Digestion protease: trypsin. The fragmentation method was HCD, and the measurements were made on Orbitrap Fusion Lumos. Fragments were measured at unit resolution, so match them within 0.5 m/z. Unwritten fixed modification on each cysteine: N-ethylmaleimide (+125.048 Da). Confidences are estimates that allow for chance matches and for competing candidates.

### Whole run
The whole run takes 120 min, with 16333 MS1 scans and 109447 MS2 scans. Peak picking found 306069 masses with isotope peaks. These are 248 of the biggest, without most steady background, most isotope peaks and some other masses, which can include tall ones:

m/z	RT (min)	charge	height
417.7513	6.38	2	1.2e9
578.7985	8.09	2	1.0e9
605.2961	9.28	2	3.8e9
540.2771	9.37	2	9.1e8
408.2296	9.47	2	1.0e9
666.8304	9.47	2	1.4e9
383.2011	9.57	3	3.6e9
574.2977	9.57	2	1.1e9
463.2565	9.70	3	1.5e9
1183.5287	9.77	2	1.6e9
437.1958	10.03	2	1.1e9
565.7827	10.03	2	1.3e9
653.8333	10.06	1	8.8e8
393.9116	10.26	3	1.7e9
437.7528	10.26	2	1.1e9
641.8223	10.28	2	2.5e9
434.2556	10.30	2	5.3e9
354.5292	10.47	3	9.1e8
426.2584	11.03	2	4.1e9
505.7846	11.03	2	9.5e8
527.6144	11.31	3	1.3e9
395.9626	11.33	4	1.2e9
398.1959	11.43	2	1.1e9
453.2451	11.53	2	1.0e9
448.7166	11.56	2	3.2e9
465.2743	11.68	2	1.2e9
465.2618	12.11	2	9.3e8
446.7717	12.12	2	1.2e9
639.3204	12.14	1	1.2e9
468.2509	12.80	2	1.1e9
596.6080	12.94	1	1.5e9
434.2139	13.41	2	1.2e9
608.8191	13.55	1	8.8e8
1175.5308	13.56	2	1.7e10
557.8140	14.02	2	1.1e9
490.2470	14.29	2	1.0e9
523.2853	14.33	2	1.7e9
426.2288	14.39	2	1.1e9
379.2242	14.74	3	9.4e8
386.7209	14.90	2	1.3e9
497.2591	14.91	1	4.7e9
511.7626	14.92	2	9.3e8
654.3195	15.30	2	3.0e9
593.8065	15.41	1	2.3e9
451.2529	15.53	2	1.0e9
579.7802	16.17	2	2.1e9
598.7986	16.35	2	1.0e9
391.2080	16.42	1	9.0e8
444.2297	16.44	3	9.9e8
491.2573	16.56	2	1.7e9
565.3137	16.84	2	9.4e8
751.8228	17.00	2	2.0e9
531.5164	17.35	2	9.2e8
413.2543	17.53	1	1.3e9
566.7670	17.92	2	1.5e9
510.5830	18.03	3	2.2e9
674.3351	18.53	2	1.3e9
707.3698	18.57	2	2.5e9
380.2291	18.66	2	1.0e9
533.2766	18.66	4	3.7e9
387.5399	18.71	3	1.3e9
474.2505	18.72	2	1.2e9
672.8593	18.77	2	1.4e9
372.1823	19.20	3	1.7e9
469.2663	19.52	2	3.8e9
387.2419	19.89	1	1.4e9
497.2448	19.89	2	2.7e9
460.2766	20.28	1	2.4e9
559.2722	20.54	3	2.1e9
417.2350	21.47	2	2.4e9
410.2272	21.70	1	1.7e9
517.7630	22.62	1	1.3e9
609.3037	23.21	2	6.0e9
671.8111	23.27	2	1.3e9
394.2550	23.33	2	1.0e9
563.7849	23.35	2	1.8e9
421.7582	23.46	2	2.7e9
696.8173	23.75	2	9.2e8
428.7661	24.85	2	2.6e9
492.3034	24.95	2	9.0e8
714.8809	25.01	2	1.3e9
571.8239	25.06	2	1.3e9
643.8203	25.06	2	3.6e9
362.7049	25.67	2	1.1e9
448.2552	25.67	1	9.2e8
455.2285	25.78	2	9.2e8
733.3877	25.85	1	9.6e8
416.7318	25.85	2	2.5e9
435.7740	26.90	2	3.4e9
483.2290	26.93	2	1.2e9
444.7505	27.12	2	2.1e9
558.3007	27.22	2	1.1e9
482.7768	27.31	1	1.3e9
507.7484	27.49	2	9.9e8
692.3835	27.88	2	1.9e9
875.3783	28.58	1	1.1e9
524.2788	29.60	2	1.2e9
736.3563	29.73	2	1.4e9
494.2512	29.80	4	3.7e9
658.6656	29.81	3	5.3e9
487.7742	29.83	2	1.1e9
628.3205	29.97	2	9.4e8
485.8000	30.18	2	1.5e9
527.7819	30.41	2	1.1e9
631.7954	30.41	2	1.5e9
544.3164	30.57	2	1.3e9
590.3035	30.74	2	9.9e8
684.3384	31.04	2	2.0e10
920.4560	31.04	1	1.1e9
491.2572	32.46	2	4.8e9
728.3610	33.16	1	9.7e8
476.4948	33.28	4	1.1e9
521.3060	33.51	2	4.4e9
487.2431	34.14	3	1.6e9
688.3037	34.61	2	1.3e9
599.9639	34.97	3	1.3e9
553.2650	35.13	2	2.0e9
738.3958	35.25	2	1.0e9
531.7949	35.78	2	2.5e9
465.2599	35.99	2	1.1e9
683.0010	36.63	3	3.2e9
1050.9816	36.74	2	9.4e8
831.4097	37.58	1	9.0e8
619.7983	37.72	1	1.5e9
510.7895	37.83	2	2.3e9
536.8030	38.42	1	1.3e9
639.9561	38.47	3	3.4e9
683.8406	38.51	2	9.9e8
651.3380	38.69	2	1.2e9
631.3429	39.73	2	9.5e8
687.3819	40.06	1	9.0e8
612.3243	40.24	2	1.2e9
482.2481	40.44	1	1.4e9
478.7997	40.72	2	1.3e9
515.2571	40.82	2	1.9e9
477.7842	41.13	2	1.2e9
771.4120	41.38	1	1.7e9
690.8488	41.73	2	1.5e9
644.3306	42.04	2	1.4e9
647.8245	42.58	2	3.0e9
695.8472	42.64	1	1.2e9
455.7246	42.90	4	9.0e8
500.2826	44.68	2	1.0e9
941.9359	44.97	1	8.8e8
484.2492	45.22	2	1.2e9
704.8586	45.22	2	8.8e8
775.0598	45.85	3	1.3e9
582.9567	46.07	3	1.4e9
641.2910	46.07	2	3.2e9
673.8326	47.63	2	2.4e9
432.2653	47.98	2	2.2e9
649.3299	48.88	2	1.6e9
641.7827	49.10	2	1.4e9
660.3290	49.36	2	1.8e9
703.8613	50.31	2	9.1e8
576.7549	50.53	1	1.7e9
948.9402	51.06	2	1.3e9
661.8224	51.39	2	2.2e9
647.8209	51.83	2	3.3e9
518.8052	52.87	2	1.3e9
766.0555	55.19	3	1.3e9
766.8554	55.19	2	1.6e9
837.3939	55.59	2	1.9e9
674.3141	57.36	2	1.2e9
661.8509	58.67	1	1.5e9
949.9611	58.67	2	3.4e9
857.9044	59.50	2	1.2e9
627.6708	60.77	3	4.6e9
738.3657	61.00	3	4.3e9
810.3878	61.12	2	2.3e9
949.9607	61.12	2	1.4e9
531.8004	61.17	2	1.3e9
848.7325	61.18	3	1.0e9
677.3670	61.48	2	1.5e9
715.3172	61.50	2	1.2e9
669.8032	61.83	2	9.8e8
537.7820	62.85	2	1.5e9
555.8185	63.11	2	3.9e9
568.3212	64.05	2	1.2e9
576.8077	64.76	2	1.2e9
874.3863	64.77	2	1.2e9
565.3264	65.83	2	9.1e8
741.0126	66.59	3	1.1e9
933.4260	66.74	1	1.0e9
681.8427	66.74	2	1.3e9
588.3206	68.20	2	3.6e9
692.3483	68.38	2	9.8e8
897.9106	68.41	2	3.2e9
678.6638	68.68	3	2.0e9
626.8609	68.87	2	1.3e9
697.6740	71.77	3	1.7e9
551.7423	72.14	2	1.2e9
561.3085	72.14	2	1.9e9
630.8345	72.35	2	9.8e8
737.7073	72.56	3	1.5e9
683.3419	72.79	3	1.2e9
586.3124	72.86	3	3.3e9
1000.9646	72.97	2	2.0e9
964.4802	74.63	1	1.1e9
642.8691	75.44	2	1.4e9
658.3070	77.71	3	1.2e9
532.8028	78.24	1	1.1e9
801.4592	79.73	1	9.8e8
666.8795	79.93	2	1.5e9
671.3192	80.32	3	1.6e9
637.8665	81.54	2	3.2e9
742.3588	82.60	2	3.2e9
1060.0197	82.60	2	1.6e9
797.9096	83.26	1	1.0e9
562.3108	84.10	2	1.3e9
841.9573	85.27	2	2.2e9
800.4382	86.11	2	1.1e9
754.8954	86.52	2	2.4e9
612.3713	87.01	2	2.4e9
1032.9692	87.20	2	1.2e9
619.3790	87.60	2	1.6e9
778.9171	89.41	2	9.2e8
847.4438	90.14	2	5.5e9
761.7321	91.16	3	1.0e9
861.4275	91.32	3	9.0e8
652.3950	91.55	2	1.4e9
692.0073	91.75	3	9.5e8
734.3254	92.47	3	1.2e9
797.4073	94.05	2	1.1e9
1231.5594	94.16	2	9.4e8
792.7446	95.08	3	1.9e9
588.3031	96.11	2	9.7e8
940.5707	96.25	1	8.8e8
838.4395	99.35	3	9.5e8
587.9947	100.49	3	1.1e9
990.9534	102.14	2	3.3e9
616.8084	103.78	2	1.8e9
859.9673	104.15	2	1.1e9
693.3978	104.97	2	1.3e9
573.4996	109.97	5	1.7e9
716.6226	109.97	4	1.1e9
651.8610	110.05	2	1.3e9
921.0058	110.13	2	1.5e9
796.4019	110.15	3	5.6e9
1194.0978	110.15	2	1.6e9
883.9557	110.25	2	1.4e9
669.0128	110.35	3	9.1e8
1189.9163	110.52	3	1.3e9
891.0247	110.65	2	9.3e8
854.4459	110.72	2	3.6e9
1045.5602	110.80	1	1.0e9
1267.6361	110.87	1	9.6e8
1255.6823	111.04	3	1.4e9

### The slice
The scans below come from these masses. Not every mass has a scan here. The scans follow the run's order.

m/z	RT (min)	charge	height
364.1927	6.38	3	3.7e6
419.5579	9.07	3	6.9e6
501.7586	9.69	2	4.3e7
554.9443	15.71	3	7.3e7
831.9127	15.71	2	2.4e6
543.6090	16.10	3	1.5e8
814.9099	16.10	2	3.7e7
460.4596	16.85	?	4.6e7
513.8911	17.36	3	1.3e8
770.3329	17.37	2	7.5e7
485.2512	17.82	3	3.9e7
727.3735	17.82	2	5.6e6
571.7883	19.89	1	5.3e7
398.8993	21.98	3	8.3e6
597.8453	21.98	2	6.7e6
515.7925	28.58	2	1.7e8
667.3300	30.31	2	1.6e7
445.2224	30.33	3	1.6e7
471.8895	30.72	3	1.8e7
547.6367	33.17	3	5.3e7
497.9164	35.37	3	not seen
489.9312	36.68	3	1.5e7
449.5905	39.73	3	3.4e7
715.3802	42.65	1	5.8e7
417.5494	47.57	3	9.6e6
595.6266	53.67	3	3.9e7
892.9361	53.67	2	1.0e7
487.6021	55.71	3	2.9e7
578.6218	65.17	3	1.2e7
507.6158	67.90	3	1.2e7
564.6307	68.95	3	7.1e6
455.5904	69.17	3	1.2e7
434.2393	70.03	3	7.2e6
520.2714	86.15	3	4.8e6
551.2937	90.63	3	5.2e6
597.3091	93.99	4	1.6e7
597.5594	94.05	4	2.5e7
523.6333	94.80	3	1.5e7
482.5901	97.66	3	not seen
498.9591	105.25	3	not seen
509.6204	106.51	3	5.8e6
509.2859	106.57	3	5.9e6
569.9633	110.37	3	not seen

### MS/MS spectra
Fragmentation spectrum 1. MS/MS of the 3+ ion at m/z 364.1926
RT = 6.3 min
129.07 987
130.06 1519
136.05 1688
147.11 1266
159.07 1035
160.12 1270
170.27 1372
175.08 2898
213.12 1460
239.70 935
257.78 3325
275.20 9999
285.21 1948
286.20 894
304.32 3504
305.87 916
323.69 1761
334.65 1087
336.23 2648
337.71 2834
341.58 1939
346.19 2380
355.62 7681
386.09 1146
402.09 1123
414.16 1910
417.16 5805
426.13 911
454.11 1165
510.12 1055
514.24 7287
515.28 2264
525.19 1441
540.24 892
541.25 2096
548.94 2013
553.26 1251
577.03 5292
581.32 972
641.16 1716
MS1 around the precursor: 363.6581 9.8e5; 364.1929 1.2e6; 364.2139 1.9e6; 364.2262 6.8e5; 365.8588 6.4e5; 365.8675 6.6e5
Candidate sequences: {"AGREYPLER": "high"}
Peak identities: 129.07 b2 | 136.05 immonium Y | 175.08 y1 | 257.78 y4++ | 285.21 b3 | 304.32 y2 | 337.71 b6++ | 414.16 b4 | 417.16 y3 | 514.24 y4 | 515.28 y4 iso1

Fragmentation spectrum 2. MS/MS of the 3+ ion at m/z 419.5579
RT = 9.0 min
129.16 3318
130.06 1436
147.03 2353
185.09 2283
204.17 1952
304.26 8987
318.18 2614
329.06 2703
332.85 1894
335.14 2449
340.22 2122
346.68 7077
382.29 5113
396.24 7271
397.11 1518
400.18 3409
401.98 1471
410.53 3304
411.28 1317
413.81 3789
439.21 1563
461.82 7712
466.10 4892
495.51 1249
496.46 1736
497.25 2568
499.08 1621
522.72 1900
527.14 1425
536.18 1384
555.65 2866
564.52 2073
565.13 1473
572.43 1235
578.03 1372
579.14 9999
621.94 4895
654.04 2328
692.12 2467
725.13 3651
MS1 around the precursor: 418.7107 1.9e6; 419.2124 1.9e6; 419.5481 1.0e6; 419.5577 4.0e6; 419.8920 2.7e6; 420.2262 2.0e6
Candidate sequences: {"VLREHGVMMGK": "high"}
Peak identities: 129.16 y1-H2O | 147.03 y1 | 185.09 a2 or b3++ | 204.17 y2 | 335.14 y3 | 346.68 b6++ | 396.24 b7++ | 413.81 precursor-H2O+++ | 461.82 b8++ | 466.10 y4 | 522.72 y9++ | 527.14 b9++ | 555.65 b10++ | 565.13 y5 | 579.14 y10++ | 692.12 b6

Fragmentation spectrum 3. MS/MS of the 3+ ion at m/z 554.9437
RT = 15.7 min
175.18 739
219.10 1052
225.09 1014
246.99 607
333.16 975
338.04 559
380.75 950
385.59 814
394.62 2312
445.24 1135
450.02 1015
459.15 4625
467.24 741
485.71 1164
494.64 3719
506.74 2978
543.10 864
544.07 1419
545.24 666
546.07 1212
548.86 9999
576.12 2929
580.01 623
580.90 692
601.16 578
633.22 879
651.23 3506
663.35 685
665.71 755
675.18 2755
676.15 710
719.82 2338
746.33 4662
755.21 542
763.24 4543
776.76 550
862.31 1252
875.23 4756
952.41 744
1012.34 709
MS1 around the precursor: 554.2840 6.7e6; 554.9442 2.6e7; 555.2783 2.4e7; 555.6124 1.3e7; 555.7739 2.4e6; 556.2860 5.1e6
Candidate sequences: {"HSLELAHEAVNETGR": "high"}
Peak identities: 175.18 y1 | 225.09 b2 | 333.16 y3 | 385.59 b7-H2O++ | 394.62 b7++ | 445.24 y4-NH3 | 450.02 b8-H2O++ or b4-NH3 | 459.15 b8++ | 467.24 b4 | 485.71 b9-H2O++ | 494.64 b9++ | 506.74 y9++ | 544.07 b10++ | 548.86 precursor-H2O+++ | 576.12 y5 | 580.01 b5 | 601.16 b11++ | 633.22 b6-H2O | 651.23 b6 | 663.35 y12++ | 665.71 b12++ | 675.18 y6 | 676.15 y6 iso1 | 719.82 y13++ | 746.33 y7 | 763.24 y14++ | 875.23 y8 | 1012.34 y9

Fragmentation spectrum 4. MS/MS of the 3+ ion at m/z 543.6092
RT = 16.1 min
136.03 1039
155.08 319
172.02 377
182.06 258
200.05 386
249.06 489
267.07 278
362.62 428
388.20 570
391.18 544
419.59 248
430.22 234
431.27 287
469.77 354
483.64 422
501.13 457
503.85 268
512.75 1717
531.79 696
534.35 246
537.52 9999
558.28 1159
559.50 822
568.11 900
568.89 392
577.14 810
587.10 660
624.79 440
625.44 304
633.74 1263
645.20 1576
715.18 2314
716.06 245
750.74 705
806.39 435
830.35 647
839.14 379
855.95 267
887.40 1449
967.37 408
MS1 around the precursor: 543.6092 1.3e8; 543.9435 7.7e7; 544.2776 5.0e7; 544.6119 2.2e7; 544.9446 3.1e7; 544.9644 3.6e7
Candidate sequences: {"QAYIEHGGQSGLNVR": "high"}
Peak identities: 136.03 immonium Y | 172.02 a2 | 200.05 b2 | 388.20 y3 | 391.18 b7-H2O++ | 419.59 b8-H2O++ | 483.64 b9-H2O++ | 512.75 y10++ | 537.52 precursor-H2O+++ | 558.28 y5 | 577.14 y11++ or a5 | 624.79 y12-H2O++ | 633.74 y12++ | 645.20 y6 | 715.18 y13++ | 750.74 y14++ | 830.35 y8 | 887.40 y9 | 967.37 b9-NH3

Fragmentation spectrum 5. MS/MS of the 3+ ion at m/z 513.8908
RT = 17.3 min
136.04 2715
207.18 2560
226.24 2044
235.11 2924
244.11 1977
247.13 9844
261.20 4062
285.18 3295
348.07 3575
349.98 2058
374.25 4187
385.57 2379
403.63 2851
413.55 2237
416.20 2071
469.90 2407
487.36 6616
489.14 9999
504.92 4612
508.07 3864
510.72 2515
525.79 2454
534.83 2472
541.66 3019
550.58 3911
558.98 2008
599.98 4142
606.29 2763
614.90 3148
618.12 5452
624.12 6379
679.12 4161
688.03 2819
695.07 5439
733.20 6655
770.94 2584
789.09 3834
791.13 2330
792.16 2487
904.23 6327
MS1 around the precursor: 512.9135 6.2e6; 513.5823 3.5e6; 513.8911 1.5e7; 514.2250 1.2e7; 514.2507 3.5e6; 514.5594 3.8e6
Candidate sequences: {"EYFHETDEDINK": "high"}
Peak identities: 136.04 immonium Y | 244.11 y2-NH3 | 261.20 y2 | 374.25 y3 | 489.14 y4 | 508.07 precursor-H2O+++ | 550.58 y9++ | 558.98 b4-H2O | 618.12 y5 | 624.12 y10++ | 688.03 b5-H2O or b11-H2O++ | 733.20 y6

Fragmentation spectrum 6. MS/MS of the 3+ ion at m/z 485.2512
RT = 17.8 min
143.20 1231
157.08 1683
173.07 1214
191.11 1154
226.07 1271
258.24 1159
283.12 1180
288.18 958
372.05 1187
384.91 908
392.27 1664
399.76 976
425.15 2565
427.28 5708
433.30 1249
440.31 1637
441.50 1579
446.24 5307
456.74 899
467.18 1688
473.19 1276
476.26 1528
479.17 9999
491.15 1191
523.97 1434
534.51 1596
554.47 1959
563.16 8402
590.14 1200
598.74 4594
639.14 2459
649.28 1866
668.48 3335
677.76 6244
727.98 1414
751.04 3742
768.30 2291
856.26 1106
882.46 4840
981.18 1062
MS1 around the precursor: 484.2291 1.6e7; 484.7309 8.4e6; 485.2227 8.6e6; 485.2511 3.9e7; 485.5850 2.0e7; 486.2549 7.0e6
Candidate sequences: {"VGTAGSVNEDVHIR": "high"}
Peak identities: 157.08 b2 | 258.24 b3 | 288.18 y2 | 384.91 y6++ | 425.15 y3 | 456.74 b10-H2O++ | 473.19 b6 | 479.17 precursor-H2O+++ | 491.15 y8++ | 534.51 y9++ | 563.16 y10++ | 598.74 y11++ | 639.14 y5 | 649.28 y12++ | 677.76 y13++ | 768.30 y6 | 882.46 y7

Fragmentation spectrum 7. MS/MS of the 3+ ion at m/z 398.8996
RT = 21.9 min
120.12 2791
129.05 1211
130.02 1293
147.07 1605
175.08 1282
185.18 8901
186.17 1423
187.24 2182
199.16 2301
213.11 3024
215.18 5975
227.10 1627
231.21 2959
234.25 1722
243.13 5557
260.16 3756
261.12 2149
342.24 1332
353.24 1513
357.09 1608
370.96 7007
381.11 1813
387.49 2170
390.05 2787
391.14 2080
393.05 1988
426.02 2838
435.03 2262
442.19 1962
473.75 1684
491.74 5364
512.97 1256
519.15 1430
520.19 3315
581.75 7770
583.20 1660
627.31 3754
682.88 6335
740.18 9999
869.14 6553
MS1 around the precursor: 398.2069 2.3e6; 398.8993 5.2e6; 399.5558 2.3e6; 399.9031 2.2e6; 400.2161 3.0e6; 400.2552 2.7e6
Candidate sequences: {"VIIELNAAHSK": "high"}
Peak identities: 129.05 y1-H2O | 130.02 y1-NH3 | 147.07 y1 | 185.18 a2 | 213.11 b2 | 234.25 y2 | 353.24 y3-H2O | 370.96 y3 or y7++ | 393.05 precursor-H2O+++ | 435.03 y8++ | 442.19 y4 | 491.74 y9++ | 627.31 y6 | 740.18 y7

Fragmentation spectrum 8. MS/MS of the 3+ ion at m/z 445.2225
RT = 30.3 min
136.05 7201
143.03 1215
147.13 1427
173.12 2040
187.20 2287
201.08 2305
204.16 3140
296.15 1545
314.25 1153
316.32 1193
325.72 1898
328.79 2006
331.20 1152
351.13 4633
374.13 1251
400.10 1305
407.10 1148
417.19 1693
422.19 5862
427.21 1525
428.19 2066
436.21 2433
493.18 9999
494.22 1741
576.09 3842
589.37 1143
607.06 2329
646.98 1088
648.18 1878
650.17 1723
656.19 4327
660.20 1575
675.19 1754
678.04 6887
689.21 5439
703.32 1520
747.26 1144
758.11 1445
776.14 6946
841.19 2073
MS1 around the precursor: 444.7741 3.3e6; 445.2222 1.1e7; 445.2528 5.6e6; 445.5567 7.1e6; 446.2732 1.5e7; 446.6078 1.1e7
Candidate sequences: {"SPHLDGAYAAFGK": "high"}
Peak identities: 136.05 immonium Y | 147.13 y1 | 204.16 y2 | 328.79 y6++ | 351.13 y3 | 407.10 a4 | 417.19 b4-H2O | 422.19 y4 | 493.18 y5 | 494.22 y5 iso1 | 607.06 b6 | 656.19 y6 | 660.20 b7-H2O | 678.04 b7 | 841.19 b8

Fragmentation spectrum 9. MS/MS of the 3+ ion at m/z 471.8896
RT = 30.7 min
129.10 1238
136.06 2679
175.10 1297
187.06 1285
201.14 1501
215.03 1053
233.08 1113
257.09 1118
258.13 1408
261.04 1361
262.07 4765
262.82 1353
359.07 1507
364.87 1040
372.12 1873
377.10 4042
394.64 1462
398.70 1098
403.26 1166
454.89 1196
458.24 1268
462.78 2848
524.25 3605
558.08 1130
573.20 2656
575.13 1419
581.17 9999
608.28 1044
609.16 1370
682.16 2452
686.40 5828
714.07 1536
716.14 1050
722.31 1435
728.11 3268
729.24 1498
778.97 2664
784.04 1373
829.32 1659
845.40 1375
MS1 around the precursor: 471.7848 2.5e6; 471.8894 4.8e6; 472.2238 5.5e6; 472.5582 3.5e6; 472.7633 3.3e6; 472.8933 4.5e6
Candidate sequences: {"AYHVSQFGFDSR": "high"}
Peak identities: 136.06 immonium Y | 175.10 y1 | 262.07 y2 | 359.07 y3-H2O | 364.87 y6++ | 372.12 b3 | 377.10 y3 | 524.25 y4 | 558.08 b5 | 581.17 y5 | 686.40 b6 | 728.11 y6 | 729.24 y6 iso1

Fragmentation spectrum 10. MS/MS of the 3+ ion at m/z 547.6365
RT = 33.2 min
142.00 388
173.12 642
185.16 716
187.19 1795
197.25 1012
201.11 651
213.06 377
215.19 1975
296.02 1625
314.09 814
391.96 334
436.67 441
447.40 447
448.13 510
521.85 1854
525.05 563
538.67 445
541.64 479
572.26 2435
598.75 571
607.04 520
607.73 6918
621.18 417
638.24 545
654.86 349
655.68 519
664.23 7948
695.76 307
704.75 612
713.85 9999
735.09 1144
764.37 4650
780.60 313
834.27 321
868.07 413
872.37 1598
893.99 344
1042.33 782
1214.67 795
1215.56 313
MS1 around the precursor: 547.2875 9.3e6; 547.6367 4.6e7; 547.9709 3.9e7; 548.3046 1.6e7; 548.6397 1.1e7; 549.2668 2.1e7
Candidate sequences: {"ITVIATGLHNVGGSSSK": "high"}
Peak identities: 187.19 a2 | 215.19 b2 | 296.02 b3-H2O | 314.09 b3 | 436.67 y9++ | 448.13 y5-NH3 | 521.85 y11++ | 541.64 precursor-H2O+++ | 572.26 y12++ | 598.75 y13-H2O++ | 607.73 y13++ | 621.18 y7 | 638.24 b7-H2O | 664.23 y14++ | 713.85 y15++ | 735.09 y8 | 764.37 y16++ | 872.37 y9 | 1042.33 y11 | 1214.67 y13

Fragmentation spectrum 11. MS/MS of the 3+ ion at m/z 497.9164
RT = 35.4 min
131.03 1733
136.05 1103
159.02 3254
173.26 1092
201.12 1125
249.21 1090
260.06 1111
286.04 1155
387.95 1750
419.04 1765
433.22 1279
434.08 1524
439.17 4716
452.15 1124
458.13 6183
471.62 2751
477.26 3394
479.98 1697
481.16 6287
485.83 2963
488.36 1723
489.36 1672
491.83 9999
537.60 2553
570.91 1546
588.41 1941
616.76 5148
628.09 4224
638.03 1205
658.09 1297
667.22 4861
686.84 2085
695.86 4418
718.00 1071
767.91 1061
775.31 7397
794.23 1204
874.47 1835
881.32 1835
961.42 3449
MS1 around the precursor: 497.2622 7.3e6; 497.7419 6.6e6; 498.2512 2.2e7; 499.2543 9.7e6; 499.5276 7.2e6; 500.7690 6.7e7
Candidate sequences: {"TGTGTISVFGHQMR": "high"}
Peak identities: 131.03 a2 | 159.02 b2 | 260.06 b3 | 433.22 b9++ | 434.08 y3 | 452.15 b10-H2O++ | 481.16 y8++ | 491.83 precursor-H2O+++ | 537.60 y9++ | 588.41 y10++ | 616.76 y11++ | 628.09 y5 | 667.22 y12++ | 686.84 y13-H2O++ | 695.86 y13++ | 775.31 y6 | 874.47 y7 | 961.42 y8

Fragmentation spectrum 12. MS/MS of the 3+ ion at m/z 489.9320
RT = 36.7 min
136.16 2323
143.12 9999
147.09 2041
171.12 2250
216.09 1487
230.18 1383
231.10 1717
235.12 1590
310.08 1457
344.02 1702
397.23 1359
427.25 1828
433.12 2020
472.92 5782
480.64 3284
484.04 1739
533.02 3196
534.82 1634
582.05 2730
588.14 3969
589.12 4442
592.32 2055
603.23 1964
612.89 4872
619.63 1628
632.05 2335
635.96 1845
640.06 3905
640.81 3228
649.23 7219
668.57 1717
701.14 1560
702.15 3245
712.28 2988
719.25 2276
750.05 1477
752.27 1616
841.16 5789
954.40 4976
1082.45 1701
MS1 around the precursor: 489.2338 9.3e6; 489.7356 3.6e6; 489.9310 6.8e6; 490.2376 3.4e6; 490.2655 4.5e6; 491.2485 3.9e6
Candidate sequences: {"GINTQIEVTDLHK": "high"}
Peak identities: 143.12 a2 or b3++ | 147.09 y1 | 171.12 b2 | 397.23 y3 | 484.04 precursor-H2O+++ | 592.32 y10++ | 649.23 y11++ | 712.28 y6 | 841.16 y7 | 954.40 y8 | 1082.45 y9

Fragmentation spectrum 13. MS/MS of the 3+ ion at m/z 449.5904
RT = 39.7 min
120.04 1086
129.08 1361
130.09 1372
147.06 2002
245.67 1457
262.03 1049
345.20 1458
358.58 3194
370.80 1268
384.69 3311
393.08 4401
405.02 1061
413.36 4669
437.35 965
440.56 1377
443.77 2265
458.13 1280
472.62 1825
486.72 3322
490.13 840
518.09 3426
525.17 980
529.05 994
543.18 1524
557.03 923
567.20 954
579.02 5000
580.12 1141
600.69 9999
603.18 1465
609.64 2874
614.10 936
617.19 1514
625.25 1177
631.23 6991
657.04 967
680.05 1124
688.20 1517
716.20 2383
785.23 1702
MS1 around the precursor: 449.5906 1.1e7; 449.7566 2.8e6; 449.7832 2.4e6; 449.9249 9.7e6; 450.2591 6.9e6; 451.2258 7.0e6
Candidate sequences: {"TRFIIHGFIDK": "high"}
Peak identities: 120.04 immonium F | 147.06 y1 | 262.03 y2 | 358.58 y6++ | 384.69 b6++ | 405.02 b3 | 413.36 b7++ | 443.77 precursor-H2O+++ | 486.72 b8++ | 490.13 a4 | 518.09 b4 | 543.18 b9++ | 579.02 y5 | 580.12 y5 iso1 | 600.69 b10++ | 631.23 b5 | 716.20 y6

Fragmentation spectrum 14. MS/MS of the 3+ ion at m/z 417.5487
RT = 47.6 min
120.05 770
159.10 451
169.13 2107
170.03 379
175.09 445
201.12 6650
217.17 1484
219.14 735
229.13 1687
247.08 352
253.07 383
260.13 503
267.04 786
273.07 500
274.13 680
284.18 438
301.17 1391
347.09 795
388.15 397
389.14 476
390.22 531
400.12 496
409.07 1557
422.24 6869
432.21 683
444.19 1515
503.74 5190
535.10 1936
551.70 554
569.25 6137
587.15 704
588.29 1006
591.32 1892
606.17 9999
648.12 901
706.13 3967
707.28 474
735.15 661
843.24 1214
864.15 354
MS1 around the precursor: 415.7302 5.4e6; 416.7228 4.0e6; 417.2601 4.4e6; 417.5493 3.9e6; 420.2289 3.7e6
Candidate sequences: {"LMYHDFGIVR": "high"}
Peak identities: 120.05 immonium F | 175.09 y1 | 217.17 a2 | 273.07 b4++ | 274.13 y2 | 422.24 y7++ | 444.19 y4 | 503.74 y8++ | 569.25 y9++ | 591.32 y5 | 706.13 y6 | 707.28 y6 iso1 | 843.24 y7 | 864.15 b7

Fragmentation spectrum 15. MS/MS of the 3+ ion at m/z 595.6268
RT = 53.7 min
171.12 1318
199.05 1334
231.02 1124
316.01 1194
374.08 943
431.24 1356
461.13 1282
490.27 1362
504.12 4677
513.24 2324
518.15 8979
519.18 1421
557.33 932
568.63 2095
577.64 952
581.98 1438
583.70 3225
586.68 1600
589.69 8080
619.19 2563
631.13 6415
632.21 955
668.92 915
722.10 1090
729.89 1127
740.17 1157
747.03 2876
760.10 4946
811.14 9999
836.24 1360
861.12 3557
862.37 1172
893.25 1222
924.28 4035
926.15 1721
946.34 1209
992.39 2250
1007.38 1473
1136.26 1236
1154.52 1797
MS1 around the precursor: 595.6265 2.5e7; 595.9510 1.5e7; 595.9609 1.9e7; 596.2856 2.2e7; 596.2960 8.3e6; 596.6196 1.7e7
Candidate sequences: {"DSEHISAALTELGEQGK": "high"}
Peak identities: 231.02 y4++ | 316.01 y6++ | 431.24 y8++ | 461.13 y4 | 504.12 b10-H2O++ | 513.24 b10++ | 518.15 y5 | 519.18 y5 iso1 | 557.33 y16+++ | 568.63 b11-H2O++ | 577.64 b11++ | 581.98 b5 | 589.69 precursor-H2O+++ | 631.13 y6 | 632.21 y6 iso1 | 668.92 b6 | 722.10 b7-H2O | 740.17 b7 | 760.10 y7 | 811.14 b8 | 861.12 y8 | 924.28 b9 | 1007.38 b10-H2O | 1136.26 b11-H2O | 1154.52 b11

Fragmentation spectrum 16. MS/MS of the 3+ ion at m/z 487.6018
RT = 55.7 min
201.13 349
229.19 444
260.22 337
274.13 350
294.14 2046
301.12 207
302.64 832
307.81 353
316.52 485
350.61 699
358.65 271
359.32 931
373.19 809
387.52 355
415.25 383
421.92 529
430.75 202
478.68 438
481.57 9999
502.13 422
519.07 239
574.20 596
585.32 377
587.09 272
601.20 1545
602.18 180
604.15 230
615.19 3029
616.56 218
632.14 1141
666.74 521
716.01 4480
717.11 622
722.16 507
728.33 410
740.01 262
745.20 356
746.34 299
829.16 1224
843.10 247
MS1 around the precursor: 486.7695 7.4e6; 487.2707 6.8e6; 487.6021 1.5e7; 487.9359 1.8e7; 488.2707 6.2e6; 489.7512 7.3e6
Candidate sequences: {"QYK(me3)GIIDCVVR": "fairly high"}
Peak identities: 316.52 b5++ | 358.65 y5++ | 373.19 y3 or b6++ | 415.25 y6++ | 430.75 b7++ | 481.57 precursor-H2O+++ | 502.13 b4-NH3 | 519.07 b4 | 601.20 y4 | 602.18 y4 iso1 | 632.14 b5 | 666.74 y10++ | 716.01 y5 | 717.11 y5 iso1 | 745.20 b6 | 829.16 y6

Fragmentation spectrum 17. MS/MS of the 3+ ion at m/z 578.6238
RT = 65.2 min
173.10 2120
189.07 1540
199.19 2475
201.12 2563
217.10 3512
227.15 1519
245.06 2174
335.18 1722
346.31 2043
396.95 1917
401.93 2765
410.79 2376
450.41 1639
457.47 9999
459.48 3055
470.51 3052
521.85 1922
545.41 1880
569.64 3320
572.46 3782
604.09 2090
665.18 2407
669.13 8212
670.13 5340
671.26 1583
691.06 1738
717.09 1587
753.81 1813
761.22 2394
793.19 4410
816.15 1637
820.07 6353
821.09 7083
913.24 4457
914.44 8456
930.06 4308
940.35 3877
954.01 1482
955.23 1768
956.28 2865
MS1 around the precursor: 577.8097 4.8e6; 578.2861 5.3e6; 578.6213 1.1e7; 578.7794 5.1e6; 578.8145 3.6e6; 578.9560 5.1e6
Candidate sequences: {"QRYWGEPFPVYYK isolated at M+1": "low"}
Peak identities: 335.18 y5++ | 346.31 b5++ | 410.79 b6++ | 457.47 y7++ | 459.48 b7++ | 521.85 y8++ | 669.13 y5 | 691.06 b5 | 816.15 y6 | 820.07 b6 | 913.24 y7

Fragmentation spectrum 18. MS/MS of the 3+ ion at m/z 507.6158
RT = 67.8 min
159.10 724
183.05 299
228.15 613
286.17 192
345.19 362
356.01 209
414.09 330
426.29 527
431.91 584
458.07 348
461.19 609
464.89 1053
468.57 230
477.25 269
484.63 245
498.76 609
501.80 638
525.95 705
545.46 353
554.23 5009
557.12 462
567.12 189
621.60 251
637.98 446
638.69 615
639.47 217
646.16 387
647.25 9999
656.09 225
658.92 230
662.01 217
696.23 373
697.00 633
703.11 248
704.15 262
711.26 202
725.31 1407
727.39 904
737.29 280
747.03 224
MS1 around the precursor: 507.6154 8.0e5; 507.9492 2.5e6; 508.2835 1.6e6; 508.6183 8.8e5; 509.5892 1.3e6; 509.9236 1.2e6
Candidate sequences: {"AGVWGEGHGIVLGLR": "high"}
Peak identities: 159.10 immonium W | 228.15 b3 | 345.19 y3 | 414.09 b4 | 458.07 y4 | 461.19 y9++ | 464.89 y13+++ | 525.95 y10++ | 554.23 y11++ | 647.25 y12++ | 697.00 y13++ | 725.31 y14++ | 727.39 y7

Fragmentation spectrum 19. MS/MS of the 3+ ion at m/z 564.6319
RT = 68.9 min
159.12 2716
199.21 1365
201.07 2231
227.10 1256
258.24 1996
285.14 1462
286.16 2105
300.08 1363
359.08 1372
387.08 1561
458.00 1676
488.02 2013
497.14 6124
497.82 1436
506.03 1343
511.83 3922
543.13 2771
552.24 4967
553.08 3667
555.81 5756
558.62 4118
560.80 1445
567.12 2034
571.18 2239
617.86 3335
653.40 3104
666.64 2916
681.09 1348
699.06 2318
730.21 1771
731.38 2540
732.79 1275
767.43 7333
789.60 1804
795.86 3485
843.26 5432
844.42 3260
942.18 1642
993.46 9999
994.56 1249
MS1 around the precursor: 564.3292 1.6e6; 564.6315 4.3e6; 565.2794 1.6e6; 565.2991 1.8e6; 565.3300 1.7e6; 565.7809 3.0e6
Candidate sequences: {"TGCAIQPETVAHLVK": "high"}
Peak identities: 159.12 b2 | 359.08 y3 or a3 | 387.08 b3 | 458.00 b4 | 497.14 y9++ | 511.83 y13+++ | 543.13 a5 | 558.62 precursor-H2O+++ | 567.12 y5 | 571.18 b5 | 617.86 y11++ | 653.40 y12++ | 681.09 b6-H2O | 699.06 b6 | 767.43 y7 or y13++ | 795.86 y14++ | 993.46 y9 | 994.56 y9 iso1

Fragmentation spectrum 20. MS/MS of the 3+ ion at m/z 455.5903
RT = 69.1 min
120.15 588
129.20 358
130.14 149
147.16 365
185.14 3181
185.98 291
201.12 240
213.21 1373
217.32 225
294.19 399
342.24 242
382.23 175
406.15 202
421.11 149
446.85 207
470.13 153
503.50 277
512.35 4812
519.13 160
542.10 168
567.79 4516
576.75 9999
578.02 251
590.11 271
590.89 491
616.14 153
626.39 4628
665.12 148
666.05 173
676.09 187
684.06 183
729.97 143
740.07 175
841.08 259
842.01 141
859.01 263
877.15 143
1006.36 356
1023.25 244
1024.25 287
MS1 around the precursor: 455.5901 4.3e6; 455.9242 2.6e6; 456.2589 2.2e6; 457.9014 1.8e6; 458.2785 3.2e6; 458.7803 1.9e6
Candidate sequences: {"LVEPDRIFTFK": "high"}
Peak identities: 120.15 immonium F | 129.20 y1-H2O | 147.16 y1 | 185.14 a2 | 213.21 b2 | 294.19 y2 | 342.24 b3 | 406.15 y6++ | 503.50 y8-H2O++ | 512.35 y8++ | 567.79 y9-H2O++ | 576.75 y9++ | 626.39 y10++

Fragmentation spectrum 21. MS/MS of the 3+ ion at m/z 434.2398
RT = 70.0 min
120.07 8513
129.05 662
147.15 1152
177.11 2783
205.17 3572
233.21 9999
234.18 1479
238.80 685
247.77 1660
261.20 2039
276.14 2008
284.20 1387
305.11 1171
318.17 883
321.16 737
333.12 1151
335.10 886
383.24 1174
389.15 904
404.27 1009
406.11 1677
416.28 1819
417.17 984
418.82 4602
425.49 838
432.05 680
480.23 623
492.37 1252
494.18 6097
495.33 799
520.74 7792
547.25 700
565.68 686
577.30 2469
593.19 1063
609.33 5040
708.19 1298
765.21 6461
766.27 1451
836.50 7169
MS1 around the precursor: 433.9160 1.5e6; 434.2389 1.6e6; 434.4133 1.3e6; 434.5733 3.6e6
Candidate sequences: {"FIGFAGVDPLHK": "high"}
Peak identities: 120.07 immonium F | 129.05 y1-H2O | 147.15 y1 | 233.21 a2 | 247.77 y4++ | 261.20 b2 | 284.20 y2 | 305.11 y5++ | 318.17 b3 | 383.24 y7++ | 404.27 b8++ | 418.82 y8++ | 492.37 y9++ | 494.18 y4 | 495.33 y4 iso1 | 520.74 y10++ | 577.30 y11++ | 593.19 b6 | 609.33 y5 | 836.50 y8

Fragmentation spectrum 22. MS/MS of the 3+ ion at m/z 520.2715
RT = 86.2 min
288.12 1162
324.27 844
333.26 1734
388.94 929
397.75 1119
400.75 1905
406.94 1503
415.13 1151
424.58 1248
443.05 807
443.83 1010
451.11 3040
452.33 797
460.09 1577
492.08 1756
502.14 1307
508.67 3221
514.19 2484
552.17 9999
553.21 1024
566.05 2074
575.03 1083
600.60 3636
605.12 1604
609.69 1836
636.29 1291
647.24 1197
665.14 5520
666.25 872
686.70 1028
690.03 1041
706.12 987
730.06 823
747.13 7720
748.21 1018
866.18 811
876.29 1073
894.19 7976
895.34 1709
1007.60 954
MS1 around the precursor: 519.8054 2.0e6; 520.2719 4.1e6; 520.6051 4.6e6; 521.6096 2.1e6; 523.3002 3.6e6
Candidate sequences: {"RGFVDDGFLTYIR": "high"}
Peak identities: 288.12 y2 or b5++ | 333.26 y5++ | 397.75 y6-H2O++ | 443.05 b4-NH3 | 451.11 y3 | 460.09 b4 | 514.19 precursor-H2O+++ | 552.17 y4 | 553.21 y4 iso1 | 575.03 b5 | 636.29 b11++ | 647.24 y5-H2O | 665.14 y5 | 666.25 y5 iso1 | 690.03 b6 | 747.13 b7 | 748.21 b7 iso1 | 894.19 b8 | 895.34 b8 iso1

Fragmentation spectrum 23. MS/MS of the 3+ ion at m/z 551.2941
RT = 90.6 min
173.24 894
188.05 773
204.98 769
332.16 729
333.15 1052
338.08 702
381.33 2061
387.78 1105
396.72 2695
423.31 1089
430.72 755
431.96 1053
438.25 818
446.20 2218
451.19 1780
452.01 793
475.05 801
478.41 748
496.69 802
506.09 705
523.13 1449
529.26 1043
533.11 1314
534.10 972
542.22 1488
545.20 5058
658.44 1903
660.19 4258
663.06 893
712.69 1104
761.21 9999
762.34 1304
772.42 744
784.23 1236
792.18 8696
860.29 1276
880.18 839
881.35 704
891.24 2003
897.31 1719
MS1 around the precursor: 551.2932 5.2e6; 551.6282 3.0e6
Candidate sequences: {"TVHLPDEVTDVLWK": "high"}
Peak identities: 332.16 b6++ | 333.15 y2 | 338.08 b3 | 381.33 y6++ | 396.72 b7++ | 430.72 y7++ | 446.20 y3 or b8++ | 451.19 b4 | 496.69 b9++ | 545.20 y4 | 660.19 y5 | 663.06 b6 | 761.21 y6 | 762.34 y6 iso1 | 792.18 b7 | 860.29 y7 | 891.24 b8

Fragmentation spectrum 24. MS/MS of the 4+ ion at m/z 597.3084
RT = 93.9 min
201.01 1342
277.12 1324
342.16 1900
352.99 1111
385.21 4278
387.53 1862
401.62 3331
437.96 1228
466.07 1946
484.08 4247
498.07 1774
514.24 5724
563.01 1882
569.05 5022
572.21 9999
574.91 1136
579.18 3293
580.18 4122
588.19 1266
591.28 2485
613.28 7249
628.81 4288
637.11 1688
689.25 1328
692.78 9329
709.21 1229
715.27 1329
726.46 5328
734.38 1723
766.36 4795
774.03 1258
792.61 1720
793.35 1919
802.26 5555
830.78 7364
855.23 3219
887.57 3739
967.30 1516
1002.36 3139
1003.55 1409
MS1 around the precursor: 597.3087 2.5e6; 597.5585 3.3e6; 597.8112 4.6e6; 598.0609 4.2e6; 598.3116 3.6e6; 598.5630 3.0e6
Candidate sequences: {"SHHNVGGLPEDLQFELVEPLR": "high"}
Peak identities: 385.21 y3 | 401.62 b8++ | 514.24 y4 | 572.21 b11++ | 613.28 y5 | 628.81 b12++ | 689.25 b7 | 692.78 b13++ | 726.46 y6 | 766.36 b14++ | 793.35 y13++ | 802.26 b8 | 830.78 b15++ | 855.23 y7 | 887.57 b16++ | 1002.36 y8 | 1003.55 y8 iso1

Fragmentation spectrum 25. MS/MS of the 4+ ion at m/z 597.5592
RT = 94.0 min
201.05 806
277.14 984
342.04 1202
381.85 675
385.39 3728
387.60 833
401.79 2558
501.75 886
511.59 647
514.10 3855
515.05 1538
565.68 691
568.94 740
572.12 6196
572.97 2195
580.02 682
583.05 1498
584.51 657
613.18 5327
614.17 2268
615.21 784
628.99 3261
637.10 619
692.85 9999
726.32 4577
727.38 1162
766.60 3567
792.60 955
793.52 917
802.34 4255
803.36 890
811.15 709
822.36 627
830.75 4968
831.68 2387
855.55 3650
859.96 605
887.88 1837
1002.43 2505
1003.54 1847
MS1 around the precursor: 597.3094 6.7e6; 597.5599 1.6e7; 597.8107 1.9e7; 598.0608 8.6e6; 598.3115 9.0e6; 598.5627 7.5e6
Candidate sequences: {"SHHNVGGLPEDLQFELVEPLR isolated at M+1": "high"}
Peak identities: 381.85 b11+++ | 385.39 y3 | 401.79 b8++ | 501.75 y8++ | 514.10 y4 | 515.05 y4 iso1 | 565.68 y9++ | 572.12 b11++ | 613.18 y5 | 628.99 b12++ | 692.85 b13++ | 726.32 y6 | 727.38 y6 iso1 | 766.60 b14++ | 792.60 y13++ | 802.34 b8 | 803.36 b8 iso1 | 830.75 b15++ | 855.55 y7 | 887.88 b16++ | 1002.43 y8 | 1003.54 y8 iso1

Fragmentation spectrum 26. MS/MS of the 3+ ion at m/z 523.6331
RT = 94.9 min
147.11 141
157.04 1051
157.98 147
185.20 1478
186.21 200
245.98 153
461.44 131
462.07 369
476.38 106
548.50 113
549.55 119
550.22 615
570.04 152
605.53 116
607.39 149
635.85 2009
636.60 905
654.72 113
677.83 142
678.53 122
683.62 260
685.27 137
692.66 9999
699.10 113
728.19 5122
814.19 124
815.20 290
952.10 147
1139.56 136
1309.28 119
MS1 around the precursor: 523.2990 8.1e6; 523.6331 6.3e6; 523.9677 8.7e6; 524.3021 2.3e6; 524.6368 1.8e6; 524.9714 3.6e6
Candidate sequences: {"LALGDFHELNVIVK isolated at M+1": "high"}
Peak identities: 157.04 a2 | 185.20 b2 | 462.07 y12+++ | 550.22 y9++ | 635.85 y11++ | 692.66 y12++ | 728.19 y13++

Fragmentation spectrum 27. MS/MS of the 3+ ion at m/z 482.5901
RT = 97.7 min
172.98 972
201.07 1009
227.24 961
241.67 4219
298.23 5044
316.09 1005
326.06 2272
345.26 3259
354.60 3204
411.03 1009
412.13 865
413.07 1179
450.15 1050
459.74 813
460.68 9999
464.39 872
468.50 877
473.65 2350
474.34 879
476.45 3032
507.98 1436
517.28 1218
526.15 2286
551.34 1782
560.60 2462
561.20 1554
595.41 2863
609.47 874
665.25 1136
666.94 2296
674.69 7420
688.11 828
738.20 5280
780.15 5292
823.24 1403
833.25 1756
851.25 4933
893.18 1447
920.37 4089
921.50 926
Candidate sequences: {"PCSLPDILHGLR": "high"}
Peak identities: 241.67 y4++ | 298.23 y5++ or a2 | 326.06 b2 | 345.26 y3 | 354.60 y6++ | 413.07 b3 | 460.68 y8++ | 473.65 b8-H2O++ | 476.45 precursor-H2O+++ | 517.28 y9++ | 526.15 b4 | 551.34 b9++ | 560.60 y10++ | 595.41 y5 | 674.69 y11++ | 738.20 b6 | 851.25 b7 | 920.37 y8 | 921.50 y8 iso1

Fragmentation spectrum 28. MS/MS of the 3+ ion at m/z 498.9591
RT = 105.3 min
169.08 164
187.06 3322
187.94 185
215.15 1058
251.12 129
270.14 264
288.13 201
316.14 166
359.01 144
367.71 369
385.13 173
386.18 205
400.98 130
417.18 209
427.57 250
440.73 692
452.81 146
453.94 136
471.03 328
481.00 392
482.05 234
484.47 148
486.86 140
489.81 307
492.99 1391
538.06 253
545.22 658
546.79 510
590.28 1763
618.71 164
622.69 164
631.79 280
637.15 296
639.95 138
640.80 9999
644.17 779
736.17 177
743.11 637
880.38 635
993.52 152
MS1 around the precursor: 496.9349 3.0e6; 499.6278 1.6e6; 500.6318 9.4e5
Candidate sequences: {"TLTSIVHLERTPK": "high"}
Peak identities: 187.06 a2 | 215.15 b2 | 288.13 a3 | 367.71 b7-H2O++ | 427.57 y11+++ | 440.73 y7++ | 492.99 precursor-H2O+++ | 546.79 y9++ | 590.28 y10++ | 631.79 y11-H2O++ | 640.80 y11++ | 880.38 y7

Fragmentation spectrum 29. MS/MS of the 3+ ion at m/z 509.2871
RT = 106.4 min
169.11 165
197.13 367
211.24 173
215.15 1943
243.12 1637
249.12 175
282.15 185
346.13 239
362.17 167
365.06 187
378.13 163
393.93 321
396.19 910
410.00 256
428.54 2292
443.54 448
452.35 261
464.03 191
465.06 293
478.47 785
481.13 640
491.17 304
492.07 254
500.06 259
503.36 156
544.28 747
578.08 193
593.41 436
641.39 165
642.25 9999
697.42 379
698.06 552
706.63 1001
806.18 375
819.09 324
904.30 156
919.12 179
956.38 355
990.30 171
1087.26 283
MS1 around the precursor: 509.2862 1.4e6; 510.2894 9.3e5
Candidate sequences: {"IEPVMHIIDIAFK": "high"}
Peak identities: 215.15 a2 | 243.12 b2 | 396.19 y10+++ | 428.54 y11+++ | 478.47 y4 | 544.28 y9++ | 593.41 y5 | 642.25 y11++ | 698.06 y12-H2O++ | 706.63 y6 or y12++ | 956.38 y8

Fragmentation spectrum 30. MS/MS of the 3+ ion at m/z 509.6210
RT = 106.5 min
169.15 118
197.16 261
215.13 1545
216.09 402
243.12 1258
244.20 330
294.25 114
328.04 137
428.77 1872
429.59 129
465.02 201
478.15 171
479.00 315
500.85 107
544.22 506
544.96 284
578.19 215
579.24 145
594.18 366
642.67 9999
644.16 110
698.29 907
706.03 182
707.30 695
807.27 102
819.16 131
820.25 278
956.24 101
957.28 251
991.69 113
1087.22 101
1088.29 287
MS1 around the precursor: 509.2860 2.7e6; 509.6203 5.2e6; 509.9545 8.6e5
Candidate sequences: {"IEPVMHIIDIAFK isolated at M+1": "high"}
Peak identities: 215.13 a2 | 243.12 b2 | 428.77 y11+++ | 479.00 y8++ | 544.22 y9++ | 594.18 y10++ | 642.67 y11++ | 698.29 y12-NH3++ or y12-H2O++ | 707.30 b6 | 820.25 b7

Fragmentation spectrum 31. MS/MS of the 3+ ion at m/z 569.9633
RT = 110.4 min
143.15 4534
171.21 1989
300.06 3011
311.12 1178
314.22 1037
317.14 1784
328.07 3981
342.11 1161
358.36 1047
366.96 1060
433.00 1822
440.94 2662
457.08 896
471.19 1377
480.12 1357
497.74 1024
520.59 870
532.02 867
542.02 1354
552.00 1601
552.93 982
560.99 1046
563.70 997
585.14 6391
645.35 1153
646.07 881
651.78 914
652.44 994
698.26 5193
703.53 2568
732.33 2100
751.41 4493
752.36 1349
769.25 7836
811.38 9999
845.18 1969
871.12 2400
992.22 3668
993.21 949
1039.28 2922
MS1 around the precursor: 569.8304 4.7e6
Candidate sequences: {"AVMDADIFISLTHFK": "high"}
Peak identities: 143.15 a2 | 532.02 y4 or b10++ | 585.14 b6-H2O | 645.35 y5 | 646.07 y11++ | 703.53 y12++ | 732.33 y6 | 769.25 y13++ | 845.18 y7 or b8-H2O | 992.22 y8 | 993.21 y8 iso1

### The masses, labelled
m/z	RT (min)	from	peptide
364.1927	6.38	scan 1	AGREYPLER
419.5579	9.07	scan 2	VLREHGVMMGK
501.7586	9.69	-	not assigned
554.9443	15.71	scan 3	HSLELAHEAVNETGR
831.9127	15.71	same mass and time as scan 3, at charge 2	HSLELAHEAVNETGR
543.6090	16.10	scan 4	QAYIEHGGQSGLNVR
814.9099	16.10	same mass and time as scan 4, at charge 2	QAYIEHGGQSGLNVR
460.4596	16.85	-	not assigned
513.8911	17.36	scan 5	EYFHETDEDINK
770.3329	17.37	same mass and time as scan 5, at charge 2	EYFHETDEDINK
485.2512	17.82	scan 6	VGTAGSVNEDVHIR
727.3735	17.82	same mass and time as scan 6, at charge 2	VGTAGSVNEDVHIR
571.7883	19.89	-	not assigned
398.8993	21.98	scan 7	VIIELNAAHSK
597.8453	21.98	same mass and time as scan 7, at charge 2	VIIELNAAHSK
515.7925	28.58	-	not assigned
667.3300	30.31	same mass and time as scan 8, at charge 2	SPHLDGAYAAFGK
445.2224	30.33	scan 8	SPHLDGAYAAFGK
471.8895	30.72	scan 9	AYHVSQFGFDSR
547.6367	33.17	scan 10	ITVIATGLHNVGGSSSK
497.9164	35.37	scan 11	TGTGTISVFGHQMR
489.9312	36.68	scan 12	GINTQIEVTDLHK
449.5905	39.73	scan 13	TRFIIHGFIDK
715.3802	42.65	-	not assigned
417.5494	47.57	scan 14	LMYHDFGIVR
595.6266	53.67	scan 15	DSEHISAALTELGEQGK
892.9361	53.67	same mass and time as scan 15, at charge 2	DSEHISAALTELGEQGK
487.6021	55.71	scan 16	QYK(me3)GIIDCVVR
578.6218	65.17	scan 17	QRYWGEPFPVYYK isolated at M+1 (uncertain)
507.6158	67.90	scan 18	AGVWGEGHGIVLGLR
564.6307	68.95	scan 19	TGCAIQPETVAHLVK
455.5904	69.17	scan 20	LVEPDRIFTFK
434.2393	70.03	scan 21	FIGFAGVDPLHK
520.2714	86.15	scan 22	RGFVDDGFLTYIR
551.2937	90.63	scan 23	TVHLPDEVTDVLWK
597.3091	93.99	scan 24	SHHNVGGLPEDLQFELVEPLR
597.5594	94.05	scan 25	SHHNVGGLPEDLQFELVEPLR isolated at M+1
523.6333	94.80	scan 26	LALGDFHELNVIVK isolated at M+1
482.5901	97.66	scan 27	PCSLPDILHGLR
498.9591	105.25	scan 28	TLTSIVHLERTPK
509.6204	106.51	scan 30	IEPVMHIIDIAFK isolated at M+1
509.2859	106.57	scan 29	IEPVMHIIDIAFK
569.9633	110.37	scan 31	AVMDADIFISLTHFK